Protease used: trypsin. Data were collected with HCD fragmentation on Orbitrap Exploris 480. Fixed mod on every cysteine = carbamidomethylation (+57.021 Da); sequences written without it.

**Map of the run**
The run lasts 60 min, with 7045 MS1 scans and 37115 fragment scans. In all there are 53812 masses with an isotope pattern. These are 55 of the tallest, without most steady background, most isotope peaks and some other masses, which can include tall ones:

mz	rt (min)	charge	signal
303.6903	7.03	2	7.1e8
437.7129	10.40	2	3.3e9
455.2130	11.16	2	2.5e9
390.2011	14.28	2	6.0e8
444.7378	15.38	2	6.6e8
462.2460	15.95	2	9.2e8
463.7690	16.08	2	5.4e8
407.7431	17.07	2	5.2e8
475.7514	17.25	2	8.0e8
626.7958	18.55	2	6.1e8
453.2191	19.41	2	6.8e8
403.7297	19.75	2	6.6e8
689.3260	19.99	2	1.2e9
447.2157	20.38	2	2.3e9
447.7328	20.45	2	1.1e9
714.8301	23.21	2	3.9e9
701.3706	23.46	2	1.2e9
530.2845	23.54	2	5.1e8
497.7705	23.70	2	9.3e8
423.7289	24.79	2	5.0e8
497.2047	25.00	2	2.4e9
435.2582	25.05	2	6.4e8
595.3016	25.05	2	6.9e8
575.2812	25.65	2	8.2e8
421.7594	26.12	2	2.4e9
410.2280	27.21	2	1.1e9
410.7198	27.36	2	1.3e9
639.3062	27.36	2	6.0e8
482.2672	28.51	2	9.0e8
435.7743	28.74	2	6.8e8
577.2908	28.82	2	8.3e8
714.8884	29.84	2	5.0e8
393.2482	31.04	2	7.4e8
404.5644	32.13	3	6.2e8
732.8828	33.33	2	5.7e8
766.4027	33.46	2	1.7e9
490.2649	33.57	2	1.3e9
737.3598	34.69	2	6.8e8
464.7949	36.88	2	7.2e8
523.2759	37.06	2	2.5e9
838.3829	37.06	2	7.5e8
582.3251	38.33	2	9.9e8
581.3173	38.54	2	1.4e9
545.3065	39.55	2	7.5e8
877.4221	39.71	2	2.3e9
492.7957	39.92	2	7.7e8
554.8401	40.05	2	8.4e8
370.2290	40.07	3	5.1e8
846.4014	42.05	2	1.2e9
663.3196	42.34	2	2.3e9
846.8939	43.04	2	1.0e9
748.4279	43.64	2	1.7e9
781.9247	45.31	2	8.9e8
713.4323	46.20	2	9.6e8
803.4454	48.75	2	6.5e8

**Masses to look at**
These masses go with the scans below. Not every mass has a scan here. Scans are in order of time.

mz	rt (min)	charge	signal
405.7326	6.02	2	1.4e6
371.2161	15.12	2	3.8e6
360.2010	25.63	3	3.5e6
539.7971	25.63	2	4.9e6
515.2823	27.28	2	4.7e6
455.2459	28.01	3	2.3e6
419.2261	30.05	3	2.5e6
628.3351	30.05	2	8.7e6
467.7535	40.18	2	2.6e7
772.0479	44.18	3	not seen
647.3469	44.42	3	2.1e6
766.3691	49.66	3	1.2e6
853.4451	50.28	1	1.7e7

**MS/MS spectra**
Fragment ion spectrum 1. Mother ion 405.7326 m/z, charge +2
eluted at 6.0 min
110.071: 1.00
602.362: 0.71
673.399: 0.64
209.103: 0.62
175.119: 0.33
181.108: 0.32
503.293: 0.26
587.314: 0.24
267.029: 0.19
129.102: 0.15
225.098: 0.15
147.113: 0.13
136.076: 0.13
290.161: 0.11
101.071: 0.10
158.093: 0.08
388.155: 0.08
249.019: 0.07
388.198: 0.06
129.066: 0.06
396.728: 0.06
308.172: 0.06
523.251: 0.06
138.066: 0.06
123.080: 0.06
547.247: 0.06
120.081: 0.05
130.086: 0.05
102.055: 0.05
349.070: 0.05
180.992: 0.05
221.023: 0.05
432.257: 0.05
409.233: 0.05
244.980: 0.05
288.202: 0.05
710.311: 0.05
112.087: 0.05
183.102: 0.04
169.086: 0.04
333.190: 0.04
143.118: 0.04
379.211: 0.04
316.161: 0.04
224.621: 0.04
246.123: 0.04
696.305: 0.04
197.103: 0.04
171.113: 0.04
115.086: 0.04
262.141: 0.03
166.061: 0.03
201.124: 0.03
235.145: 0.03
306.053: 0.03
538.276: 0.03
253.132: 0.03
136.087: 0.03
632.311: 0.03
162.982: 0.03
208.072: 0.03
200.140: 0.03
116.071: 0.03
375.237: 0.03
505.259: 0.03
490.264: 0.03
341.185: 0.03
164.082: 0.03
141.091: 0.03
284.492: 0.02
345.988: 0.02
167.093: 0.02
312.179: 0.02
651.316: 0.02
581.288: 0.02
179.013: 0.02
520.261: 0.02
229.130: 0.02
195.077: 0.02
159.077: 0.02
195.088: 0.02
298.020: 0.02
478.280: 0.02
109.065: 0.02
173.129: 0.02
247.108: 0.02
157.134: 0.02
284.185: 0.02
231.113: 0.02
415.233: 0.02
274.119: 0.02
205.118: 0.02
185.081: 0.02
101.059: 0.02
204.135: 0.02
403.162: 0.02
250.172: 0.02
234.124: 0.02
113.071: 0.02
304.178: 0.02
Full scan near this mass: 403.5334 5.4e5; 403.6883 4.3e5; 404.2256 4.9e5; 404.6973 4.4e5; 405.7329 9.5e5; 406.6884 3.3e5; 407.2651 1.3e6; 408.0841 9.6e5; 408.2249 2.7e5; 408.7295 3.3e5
Possible peptides:
1) HAVKQ(deam)AR - very low
Peak assignments: 110.071 is imm. H | 602.362 is y5 | 673.399 is y6 | 209.103 is b2 | 175.119 is y1 | 181.108 is a2 | 503.293 is y4 | 290.161 is b3-H2O | 158.093 is y1-NH3 | 396.728 is prec-H2O²⁺ | 308.172 is b3 | 112.087 is imm. R-NH3 | 143.118 is int AV-CO | 171.113 is int AV | 229.130 is y2-NH3

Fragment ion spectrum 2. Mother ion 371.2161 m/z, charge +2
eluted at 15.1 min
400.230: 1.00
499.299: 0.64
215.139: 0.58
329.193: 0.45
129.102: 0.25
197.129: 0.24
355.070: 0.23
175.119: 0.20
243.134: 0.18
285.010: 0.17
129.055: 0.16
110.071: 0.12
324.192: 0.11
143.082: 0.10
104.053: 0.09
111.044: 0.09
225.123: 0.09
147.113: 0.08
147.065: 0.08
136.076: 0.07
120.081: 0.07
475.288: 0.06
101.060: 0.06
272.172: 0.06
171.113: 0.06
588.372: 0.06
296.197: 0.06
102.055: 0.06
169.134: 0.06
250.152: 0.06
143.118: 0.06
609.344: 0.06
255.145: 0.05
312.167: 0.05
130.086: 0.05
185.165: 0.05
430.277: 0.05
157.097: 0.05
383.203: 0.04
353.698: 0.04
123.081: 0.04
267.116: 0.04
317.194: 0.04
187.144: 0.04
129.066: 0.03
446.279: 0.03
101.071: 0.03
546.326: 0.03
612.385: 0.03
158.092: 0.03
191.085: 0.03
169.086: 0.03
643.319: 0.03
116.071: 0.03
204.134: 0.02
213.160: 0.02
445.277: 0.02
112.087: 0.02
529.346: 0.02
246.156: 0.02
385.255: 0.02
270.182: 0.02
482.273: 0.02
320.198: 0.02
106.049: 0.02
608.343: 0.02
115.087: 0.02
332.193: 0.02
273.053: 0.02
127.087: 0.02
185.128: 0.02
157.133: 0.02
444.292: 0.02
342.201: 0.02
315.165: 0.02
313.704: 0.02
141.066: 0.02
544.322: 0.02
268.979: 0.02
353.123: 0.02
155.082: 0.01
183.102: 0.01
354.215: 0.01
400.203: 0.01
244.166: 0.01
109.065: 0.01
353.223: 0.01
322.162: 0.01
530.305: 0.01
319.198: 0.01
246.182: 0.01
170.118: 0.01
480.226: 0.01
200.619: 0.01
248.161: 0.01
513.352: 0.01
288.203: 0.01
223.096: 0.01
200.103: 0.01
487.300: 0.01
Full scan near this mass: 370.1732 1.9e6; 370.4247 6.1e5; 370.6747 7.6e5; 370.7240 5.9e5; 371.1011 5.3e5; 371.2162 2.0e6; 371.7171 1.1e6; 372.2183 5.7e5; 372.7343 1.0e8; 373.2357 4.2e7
Possible peptides:
1) ELVAGPR - very high
Peak assignments: 400.230 is y4 | 499.299 is y5 | 215.139 is a2 | 329.193 is y3 | 175.119 is y1 | 243.134 is b2 | 324.192 is b3-H2O | 225.123 is b2-H2O | 272.172 is y2 | 171.113 is int VA | 102.055 is a1 | 250.152 is y5²⁺ | 143.118 is int VA-CO | 255.145 is y2-NH3 | 312.167 is y3-NH3 | 185.165 is int LV-CO | 383.203 is y4-NH3 | 129.066 is int AG | 101.071 is int AG-CO | 612.385 is y6 | 158.092 is y1-NH3 | 213.160 is int LV | 112.087 is imm. R-NH3 | 482.273 is y5-NH3 | 127.087 is int GP-CO | 342.201 is b3 | 155.082 is int GP | 200.619 is y4²⁺

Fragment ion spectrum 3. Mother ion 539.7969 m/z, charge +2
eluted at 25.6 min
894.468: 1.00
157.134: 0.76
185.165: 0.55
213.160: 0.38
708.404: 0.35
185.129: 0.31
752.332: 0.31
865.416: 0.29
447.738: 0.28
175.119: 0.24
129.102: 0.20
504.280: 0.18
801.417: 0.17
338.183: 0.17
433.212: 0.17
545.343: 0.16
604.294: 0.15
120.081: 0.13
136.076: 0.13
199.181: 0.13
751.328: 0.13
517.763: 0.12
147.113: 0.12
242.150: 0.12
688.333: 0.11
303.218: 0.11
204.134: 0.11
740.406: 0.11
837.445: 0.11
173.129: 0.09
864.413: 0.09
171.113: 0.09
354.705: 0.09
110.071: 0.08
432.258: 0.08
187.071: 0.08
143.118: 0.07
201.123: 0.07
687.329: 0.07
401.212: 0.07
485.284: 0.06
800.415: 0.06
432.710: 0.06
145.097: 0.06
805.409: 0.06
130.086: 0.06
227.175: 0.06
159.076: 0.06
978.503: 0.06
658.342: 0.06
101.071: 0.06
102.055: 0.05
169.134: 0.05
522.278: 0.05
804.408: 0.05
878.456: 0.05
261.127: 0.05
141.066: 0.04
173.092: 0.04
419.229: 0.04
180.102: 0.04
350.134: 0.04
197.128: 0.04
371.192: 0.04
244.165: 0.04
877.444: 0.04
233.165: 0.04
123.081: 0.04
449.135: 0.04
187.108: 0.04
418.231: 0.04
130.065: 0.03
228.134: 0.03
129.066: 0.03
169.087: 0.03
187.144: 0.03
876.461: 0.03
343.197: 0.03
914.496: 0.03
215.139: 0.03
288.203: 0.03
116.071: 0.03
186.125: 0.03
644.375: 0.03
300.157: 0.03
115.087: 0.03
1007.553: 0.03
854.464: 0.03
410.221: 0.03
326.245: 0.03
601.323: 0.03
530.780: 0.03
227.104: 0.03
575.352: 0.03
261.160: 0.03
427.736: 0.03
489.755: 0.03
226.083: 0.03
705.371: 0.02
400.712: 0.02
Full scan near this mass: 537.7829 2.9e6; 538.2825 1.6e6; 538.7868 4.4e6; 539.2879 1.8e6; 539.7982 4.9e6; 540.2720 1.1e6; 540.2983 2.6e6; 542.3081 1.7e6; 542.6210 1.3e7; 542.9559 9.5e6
Possible peptides:
1) ALGEYLEKR - very high
Peak assignments: 894.468 is y7 | 157.134 is a2 | 708.404 is y5 | 185.129 is b2 | 447.738 is y7²⁺ | 175.119 is y1 | 504.280 is y8²⁺ | 545.343 is y4 | 136.076 is imm. Y | 242.150 is b3 | 837.445 is y6 | 171.113 is int LG | 354.705 is y5²⁺ | 432.258 is y3 | 187.071 is int GE | 143.118 is int LG-CO | 159.076 is int GE-CO | 102.055 is imm. E | 419.229 is y6²⁺ | 350.134 is int GEY | 371.192 is b4 | 877.444 is y7-NH3 | 876.461 is y7-H2O | 343.197 is a4 | 300.157 is int LGE | 1007.553 is y8 | 410.221 is y6-H2O²⁺

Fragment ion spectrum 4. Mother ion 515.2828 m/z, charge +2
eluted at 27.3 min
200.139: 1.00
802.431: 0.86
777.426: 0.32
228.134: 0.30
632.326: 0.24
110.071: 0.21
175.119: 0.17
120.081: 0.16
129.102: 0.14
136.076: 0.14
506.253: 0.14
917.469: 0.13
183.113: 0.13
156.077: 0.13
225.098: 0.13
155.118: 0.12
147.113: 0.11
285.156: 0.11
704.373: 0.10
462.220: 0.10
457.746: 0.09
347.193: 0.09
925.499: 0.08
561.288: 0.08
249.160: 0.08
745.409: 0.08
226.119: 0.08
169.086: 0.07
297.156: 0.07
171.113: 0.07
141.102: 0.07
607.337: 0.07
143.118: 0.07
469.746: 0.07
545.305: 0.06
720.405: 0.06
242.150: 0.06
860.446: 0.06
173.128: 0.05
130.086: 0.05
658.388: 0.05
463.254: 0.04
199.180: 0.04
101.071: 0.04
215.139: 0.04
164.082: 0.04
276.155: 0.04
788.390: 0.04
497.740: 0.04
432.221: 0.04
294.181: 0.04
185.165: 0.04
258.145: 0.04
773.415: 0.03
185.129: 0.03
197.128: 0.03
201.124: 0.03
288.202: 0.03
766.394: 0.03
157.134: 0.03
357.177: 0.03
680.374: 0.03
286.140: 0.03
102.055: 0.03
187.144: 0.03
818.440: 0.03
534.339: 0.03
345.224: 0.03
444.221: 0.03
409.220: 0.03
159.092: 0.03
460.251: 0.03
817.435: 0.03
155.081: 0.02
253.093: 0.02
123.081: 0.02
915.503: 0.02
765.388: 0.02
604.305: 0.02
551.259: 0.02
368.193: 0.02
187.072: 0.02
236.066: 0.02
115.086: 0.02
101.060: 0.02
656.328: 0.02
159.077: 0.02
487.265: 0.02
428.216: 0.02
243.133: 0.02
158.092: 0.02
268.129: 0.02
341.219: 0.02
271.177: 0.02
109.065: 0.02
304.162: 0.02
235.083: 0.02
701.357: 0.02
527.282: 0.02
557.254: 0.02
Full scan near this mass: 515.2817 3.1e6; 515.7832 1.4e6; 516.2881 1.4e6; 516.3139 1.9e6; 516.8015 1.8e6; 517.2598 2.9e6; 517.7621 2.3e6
Possible peptides:
1) NIGIAVDAEK - very high
Peak assignments: 200.139 is a2 | 802.431 is y8 | 228.134 is b2 | 632.326 is y6 | 129.102 is y1-H2O | 147.113 is y1 | 285.156 is b3 | 462.220 is y4 | 347.193 is y3 | 561.288 is y5 | 745.409 is y7 | 242.150 is int GIA | 130.086 is y1-NH3 | 276.155 is y2 | 258.145 is y2-H2O | 357.177 is int AVDA | 286.140 is int AVD | 102.055 is imm. E | 268.129 is b3-NH3 | 341.219 is int GIAV

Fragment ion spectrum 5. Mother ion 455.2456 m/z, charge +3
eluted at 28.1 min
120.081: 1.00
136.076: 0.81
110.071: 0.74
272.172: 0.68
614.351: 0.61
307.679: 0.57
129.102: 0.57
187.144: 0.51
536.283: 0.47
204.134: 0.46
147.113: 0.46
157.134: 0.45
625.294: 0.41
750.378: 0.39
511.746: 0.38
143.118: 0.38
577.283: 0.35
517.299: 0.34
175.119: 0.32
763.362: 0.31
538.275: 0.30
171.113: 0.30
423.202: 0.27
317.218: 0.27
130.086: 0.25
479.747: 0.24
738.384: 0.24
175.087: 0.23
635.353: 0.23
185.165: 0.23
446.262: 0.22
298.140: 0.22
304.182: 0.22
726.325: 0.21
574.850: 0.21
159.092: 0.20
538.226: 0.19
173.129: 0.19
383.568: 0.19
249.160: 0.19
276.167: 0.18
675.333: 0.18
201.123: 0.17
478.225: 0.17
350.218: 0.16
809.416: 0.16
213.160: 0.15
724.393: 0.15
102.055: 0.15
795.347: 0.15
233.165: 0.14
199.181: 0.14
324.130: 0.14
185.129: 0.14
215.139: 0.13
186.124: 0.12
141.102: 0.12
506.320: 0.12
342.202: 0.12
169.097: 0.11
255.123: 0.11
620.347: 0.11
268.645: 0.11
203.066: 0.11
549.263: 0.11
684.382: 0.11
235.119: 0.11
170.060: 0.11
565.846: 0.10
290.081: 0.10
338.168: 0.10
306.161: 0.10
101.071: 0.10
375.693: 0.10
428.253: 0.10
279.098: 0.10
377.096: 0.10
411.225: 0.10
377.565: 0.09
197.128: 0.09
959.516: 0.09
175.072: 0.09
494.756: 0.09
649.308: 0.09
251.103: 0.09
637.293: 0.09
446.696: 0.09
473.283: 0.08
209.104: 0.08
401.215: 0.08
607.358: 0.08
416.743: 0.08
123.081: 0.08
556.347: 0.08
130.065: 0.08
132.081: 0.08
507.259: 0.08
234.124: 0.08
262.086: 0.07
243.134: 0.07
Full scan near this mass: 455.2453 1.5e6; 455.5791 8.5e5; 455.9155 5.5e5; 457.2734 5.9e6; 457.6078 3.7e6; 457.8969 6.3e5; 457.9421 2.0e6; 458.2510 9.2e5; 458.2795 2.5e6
Possible peptides:
1) VVHADIDPAEIGK - very high
Peak assignments: 110.071 is imm. H | 614.351 is y6 | 307.679 is y6²⁺ | 129.102 is y1-H2O | 204.134 is y2 | 147.113 is y1 | 750.378 is b7 | 517.299 is y5 | 317.218 is y3 | 130.086 is y1-NH3 | 635.353 is b6 | 446.262 is y4 | 298.140 is int PAE | 102.055 is imm. E | 324.130 is int HAD | 186.124 is y2-H2O | 375.693 is b7²⁺ | 428.253 is y4-H2O | 411.225 is int PAEI | 607.358 is a6

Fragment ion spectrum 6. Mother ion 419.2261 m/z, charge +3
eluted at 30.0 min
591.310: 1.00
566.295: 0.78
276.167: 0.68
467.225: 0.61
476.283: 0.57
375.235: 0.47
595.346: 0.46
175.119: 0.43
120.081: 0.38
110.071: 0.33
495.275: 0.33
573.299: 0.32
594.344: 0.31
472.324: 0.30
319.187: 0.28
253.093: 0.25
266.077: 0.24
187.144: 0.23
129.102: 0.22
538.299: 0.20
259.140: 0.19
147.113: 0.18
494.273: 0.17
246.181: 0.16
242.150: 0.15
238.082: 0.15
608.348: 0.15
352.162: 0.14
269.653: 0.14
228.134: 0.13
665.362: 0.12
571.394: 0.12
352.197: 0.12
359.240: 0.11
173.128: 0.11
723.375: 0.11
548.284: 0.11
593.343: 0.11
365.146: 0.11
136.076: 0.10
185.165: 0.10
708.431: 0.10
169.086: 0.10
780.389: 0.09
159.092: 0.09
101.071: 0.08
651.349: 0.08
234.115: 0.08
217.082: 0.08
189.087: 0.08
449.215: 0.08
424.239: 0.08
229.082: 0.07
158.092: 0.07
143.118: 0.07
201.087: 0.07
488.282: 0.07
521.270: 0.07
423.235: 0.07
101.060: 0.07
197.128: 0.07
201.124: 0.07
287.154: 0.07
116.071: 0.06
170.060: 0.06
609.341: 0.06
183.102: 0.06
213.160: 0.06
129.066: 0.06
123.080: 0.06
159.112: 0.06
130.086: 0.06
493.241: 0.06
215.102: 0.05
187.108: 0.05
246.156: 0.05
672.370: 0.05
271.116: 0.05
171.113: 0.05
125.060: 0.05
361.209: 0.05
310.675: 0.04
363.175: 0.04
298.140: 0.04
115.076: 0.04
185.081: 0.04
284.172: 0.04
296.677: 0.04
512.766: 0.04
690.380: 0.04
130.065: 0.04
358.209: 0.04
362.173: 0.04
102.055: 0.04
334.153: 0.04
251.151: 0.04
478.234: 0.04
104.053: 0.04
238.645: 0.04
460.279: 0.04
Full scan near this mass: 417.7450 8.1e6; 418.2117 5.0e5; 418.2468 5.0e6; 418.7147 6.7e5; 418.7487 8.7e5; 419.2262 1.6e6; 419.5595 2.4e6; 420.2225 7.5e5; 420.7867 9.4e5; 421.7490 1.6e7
Possible peptides:
1) TLHDVVDTVTR - very high
Peak assignments: 591.310 is y5 | 566.295 is b5 | 276.167 is y2 | 467.225 is b4 | 476.283 is y4 | 375.235 is y3 | 175.119 is y1 | 110.071 is imm. H | 573.299 is y5-H2O | 253.093 is int HD | 187.144 is a2 | 538.299 is a5 | 259.140 is y2-NH3 | 352.162 is int HDV | 665.362 is b6 | 352.197 is b3 | 173.128 is int TV-CO | 548.284 is b5-H2O | 780.389 is b7 | 234.115 is b4²⁺ | 217.082 is int DT | 189.087 is int DT-CO | 449.215 is b4-H2O | 158.092 is y1-NH3 | 521.270 is y9²⁺ | 197.128 is b2-H2O | 201.124 is int TV | 287.154 is y5-H2O²⁺ | 215.102 is int DV | 187.108 is int DV-CO | 672.370 is y6-H2O | 690.380 is y6 | 358.209 is y3-NH3 | 251.151 is int LH | 238.645 is y4²⁺

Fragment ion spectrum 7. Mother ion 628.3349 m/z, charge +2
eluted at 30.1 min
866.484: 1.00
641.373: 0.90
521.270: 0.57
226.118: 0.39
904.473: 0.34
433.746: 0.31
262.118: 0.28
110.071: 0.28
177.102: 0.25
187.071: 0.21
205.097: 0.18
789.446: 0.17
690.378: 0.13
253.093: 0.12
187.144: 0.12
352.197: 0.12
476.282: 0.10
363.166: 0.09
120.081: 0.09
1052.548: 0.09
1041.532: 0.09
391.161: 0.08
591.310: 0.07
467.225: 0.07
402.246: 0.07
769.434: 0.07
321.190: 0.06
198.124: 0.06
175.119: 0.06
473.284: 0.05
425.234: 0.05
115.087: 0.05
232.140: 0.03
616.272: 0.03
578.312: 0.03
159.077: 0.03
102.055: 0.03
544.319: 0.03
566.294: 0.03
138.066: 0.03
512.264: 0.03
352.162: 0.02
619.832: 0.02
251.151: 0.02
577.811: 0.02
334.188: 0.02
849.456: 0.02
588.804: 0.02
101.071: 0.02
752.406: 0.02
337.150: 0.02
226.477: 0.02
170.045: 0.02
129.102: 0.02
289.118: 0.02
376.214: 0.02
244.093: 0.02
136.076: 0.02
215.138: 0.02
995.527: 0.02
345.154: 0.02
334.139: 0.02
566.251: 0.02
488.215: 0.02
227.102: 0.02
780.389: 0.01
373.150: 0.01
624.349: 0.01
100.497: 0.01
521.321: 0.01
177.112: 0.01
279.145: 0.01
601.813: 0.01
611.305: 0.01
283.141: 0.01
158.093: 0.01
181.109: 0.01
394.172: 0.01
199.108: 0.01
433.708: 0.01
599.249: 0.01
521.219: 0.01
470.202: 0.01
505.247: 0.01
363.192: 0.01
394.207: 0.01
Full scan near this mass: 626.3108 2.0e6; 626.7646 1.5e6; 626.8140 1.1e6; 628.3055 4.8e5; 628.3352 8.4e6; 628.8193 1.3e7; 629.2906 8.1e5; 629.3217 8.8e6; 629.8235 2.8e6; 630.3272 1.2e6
Same neutral mass as scan 6, at another charge and at about the same time. Recurring here: that scan's b4, b5, b7, y1, y4, y5, y6 and y9²⁺.
Possible peptides:
1) TLHDVVDTVTR - very high
Peak assignments: 521.270 is y9²⁺ | 904.473 is y8 | 110.071 is imm. H | 789.446 is y7 | 690.378 is y6 | 187.144 is a2 | 352.197 is b3 | 476.282 is y4 | 1041.532 is y9 | 591.310 is y5 | 467.225 is b4 | 175.119 is y1 | 566.294 is b5 | 512.264 is y9-H2O²⁺ | 352.162 is int HDV | 577.811 is y10²⁺ | 334.188 is b3-H2O | 215.138 is b2 | 780.389 is b7 | 158.093 is y1-NH3

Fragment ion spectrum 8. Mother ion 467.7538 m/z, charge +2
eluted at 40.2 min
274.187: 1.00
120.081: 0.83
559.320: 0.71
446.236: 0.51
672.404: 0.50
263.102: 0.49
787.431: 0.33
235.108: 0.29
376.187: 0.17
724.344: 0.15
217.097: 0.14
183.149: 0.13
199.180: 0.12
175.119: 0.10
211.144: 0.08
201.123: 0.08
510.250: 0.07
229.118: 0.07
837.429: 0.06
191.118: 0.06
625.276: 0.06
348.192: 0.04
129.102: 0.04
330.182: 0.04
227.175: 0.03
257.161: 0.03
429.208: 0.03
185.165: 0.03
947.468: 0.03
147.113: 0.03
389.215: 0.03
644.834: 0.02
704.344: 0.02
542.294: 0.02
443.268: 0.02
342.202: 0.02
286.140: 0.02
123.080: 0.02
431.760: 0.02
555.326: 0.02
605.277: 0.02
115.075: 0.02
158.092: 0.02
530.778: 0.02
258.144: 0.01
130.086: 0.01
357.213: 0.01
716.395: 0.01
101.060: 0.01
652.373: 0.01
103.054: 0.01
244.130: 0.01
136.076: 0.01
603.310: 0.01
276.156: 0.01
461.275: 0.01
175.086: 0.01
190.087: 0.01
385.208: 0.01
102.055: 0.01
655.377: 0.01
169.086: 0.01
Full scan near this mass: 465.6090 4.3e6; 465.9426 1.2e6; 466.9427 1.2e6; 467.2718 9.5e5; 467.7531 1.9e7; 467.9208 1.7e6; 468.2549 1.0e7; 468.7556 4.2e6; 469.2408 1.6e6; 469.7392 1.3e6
Possible peptides:
1) FDIIGDVR - very high
Peak assignments: 274.187 is y2 | 120.081 is imm. F | 559.320 is y5 | 446.236 is y4 | 672.404 is y6 | 263.102 is b2 | 787.431 is y7 | 235.108 is a2 | 376.187 is b3 | 199.180 is int II-CO | 175.119 is y1 | 201.123 is int DI-CO | 229.118 is int DI | 348.192 is a3 | 227.175 is int II | 257.161 is y2-NH3 | 429.208 is y4-NH3 | 389.215 is y3 | 542.294 is y5-NH3 | 342.202 is int DII | 286.140 is int IGD | 158.092 is y1-NH3 | 385.208 is int IGDV | 655.377 is y6-NH3

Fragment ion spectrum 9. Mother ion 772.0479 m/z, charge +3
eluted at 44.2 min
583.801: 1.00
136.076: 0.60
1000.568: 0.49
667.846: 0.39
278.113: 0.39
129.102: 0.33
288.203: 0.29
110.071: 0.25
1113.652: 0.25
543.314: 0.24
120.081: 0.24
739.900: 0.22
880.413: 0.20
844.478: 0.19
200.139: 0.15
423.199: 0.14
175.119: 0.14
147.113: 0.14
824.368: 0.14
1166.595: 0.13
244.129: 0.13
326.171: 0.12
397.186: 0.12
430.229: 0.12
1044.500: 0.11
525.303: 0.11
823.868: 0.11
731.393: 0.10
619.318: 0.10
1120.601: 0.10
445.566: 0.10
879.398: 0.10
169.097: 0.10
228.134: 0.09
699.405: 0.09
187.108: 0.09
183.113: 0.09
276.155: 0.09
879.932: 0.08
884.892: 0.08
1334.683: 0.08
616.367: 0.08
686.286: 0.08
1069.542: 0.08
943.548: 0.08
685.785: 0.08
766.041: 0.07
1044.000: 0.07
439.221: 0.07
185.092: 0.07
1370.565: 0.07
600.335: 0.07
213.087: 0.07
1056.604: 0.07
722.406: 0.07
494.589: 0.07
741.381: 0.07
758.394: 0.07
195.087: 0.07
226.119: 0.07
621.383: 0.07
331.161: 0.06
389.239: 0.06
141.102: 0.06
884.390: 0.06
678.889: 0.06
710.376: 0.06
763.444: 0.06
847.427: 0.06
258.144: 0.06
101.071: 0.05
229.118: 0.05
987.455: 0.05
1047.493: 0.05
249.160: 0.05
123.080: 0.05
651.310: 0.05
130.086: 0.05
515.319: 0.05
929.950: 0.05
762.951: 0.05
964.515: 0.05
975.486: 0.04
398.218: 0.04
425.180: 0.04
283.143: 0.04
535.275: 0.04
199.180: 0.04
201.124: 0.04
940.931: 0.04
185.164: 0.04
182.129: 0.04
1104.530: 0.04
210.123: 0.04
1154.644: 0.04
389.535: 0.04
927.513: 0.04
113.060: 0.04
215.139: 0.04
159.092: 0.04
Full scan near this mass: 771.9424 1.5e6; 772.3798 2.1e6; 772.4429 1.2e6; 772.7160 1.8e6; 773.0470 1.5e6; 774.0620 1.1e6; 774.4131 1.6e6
Possible peptides:
1) QVLDVLSEYYEQHNANVHR - very high
Peak assignments: 136.076 is imm. Y | 110.071 is imm. H | 880.413 is y14²⁺ | 200.139 is a2 | 175.119 is y1 | 824.368 is y13²⁺+i | 1044.500 is y17²⁺+i | 823.868 is y13²⁺ | 228.134 is b2 | 766.041 is prec-H2O³⁺ | 1044.000 is y17²⁺ | 439.221 is b4-NH3 | 710.376 is y6 | 847.427 is y7 | 101.071 is a1 | 987.455 is y16²⁺ | 929.950 is y15²⁺ | 975.486 is y8 | 1104.530 is y9 | 210.123 is b2-H2O

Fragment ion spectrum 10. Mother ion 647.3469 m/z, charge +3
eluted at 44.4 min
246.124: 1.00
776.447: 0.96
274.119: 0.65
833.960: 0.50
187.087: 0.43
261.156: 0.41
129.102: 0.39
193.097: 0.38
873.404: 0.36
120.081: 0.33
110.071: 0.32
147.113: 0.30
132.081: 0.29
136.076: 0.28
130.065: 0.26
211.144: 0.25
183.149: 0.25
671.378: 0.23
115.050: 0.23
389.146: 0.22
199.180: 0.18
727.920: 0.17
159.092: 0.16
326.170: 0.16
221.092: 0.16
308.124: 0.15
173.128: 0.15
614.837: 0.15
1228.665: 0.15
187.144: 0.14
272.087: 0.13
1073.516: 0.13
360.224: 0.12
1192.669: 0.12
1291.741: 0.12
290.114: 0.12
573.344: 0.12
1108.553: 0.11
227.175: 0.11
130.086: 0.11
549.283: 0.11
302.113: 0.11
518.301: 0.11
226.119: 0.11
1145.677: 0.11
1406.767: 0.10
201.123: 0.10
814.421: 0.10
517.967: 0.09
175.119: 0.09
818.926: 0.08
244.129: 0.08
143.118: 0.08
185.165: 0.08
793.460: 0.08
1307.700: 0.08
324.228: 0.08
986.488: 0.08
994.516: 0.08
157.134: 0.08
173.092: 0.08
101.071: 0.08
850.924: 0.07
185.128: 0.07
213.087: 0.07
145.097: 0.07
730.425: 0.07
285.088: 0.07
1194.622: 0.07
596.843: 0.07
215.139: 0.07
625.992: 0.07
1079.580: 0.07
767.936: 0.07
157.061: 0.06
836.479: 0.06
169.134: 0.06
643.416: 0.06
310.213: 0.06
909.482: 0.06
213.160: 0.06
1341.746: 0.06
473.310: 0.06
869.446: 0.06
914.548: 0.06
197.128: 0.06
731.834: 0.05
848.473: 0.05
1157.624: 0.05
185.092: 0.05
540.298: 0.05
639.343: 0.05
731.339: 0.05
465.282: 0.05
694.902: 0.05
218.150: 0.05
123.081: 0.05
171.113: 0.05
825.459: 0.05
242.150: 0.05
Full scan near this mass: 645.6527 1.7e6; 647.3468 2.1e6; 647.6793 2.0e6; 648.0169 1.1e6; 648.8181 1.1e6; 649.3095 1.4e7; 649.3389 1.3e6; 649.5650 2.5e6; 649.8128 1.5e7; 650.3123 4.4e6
Possible peptides:
1) SWDPLLAQDRDGLLVNK - very high
Peak assignments: 246.124 is a2 | 776.447 is y14²⁺ | 274.119 is b2 | 833.960 is y15²⁺ | 261.156 is y2 | 129.102 is y1-H2O | 147.113 is y1 | 671.378 is y12²⁺ | 389.146 is b3 | 727.920 is y13²⁺ | 159.092 is imm. W | 326.170 is int DPL | 614.837 is y11²⁺ | 1228.665 is y11 | 360.224 is y3 | 130.086 is y1-NH3 | 518.301 is y14³⁺+i | 517.967 is y14³⁺ | 244.129 is y2-NH3 | 324.228 is int PLL | 101.071 is imm. Q | 767.936 is y14-NH3²⁺ | 643.416 is y6 | 1341.746 is y12 | 473.310 is y4 | 914.548 is y8 | 1157.624 is y10

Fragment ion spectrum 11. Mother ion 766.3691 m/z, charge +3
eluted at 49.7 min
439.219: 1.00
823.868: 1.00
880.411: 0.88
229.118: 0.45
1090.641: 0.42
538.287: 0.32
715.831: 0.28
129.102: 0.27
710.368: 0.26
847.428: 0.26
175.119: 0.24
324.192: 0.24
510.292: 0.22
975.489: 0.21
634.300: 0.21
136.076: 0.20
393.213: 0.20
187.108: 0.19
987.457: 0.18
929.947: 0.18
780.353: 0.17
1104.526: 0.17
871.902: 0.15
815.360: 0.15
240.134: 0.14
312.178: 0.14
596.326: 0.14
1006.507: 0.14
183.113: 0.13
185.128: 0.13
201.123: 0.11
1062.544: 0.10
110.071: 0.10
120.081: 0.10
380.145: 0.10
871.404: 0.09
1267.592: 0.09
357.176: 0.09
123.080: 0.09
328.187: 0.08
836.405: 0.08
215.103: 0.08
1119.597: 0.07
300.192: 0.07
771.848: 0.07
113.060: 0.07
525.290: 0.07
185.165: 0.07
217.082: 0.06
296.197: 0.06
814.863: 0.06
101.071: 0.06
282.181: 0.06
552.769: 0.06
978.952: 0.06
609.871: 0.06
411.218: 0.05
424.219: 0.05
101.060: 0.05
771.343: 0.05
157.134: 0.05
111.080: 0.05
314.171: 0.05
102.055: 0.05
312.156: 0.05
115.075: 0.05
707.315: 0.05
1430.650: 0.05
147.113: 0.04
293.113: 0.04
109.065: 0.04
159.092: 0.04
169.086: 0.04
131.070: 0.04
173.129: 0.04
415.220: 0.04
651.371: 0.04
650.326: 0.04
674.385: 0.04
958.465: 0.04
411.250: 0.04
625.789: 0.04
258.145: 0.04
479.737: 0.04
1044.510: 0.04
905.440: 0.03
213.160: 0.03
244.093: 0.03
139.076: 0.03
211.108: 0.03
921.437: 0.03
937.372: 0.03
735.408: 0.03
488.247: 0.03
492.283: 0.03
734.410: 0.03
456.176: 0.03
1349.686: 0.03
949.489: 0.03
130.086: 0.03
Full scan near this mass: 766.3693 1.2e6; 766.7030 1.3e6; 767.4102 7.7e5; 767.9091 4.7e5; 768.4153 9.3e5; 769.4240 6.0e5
Compared with scan 9, the neutral mass is about 17.04 Da lighter. Shared peaks include that scan's y6, y7, y8, y9, y13²⁺, y14²⁺, y15²⁺ and y16²⁺.
Possible peptides:
1) (pyro)-QVLDVLSEYYEQHNANVHR - very high
Peak assignments: 439.219 is b4 | 823.868 is y13²⁺ | 880.411 is y14²⁺ | 229.118 is int LD | 538.287 is b5 | 715.831 is y11²⁺ | 710.368 is y6 | 847.428 is y7 | 175.119 is y1 | 324.192 is b3 | 510.292 is a5 | 975.489 is y8 | 634.300 is y10²⁺ | 136.076 is imm. Y | 187.108 is int DV-CO | 987.457 is y16²⁺ | 929.947 is y15²⁺ | 780.353 is y12²⁺ | 1104.526 is y9 | 871.902 is y14-NH3²⁺ | 815.360 is y13-NH3²⁺ | 312.178 is y2 | 596.326 is y5 | 183.113 is a2 | 201.123 is int LS | 110.071 is imm. H | 380.145 is int SEY | 871.404 is y14-H2O²⁺ | 1267.592 is y10 | 328.187 is int VLD | 215.103 is int DV | 300.192 is int VLS | 771.848 is y12-H2O²⁺+i | 525.290 is y4 | 185.165 is int VL-CO | 217.082 is int SE | 296.197 is a3 | 814.863 is y13-H2O²⁺ | 101.071 is imm. Q | 282.181 is int VLS-H2O | 552.769 is y9²⁺ | 978.952 is y16-NH3²⁺ | 424.219 is y7²⁺ | 771.343 is y12-H2O²⁺ | 102.055 is imm. E | 707.315 is y11-NH3²⁺ | 1430.650 is y11 | 293.113 is int EY | 173.129 is int LS-CO | 415.220 is int DVLS | 651.371 is b6 | 958.465 is y8-NH3 | 411.250 is y3 | 625.789 is y10-NH3²⁺ | 479.737 is y8-NH3²⁺ | 213.160 is int VL | 211.108 is b2 | 921.437 is y15-NH3²⁺ | 488.247 is y8²⁺ | 456.176 is int EYY

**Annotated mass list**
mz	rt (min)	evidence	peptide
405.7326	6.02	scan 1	HAVKQ(deam)AR (only a guess)
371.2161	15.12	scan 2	ELVAGPR
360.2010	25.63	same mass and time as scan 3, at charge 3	ALGEYLEKR
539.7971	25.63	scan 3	ALGEYLEKR
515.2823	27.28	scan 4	NIGIAVDAEK
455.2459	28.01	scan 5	VVHADIDPAEIGK
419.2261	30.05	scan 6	TLHDVVDTVTR
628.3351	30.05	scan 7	TLHDVVDTVTR
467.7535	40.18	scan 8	FDIIGDVR
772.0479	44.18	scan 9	QVLDVLSEYYEQHNANVHR
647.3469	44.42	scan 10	SWDPLLAQDRDGLLVNK
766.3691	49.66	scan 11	(pyro)-QVLDVLSEYYEQHNANVHR
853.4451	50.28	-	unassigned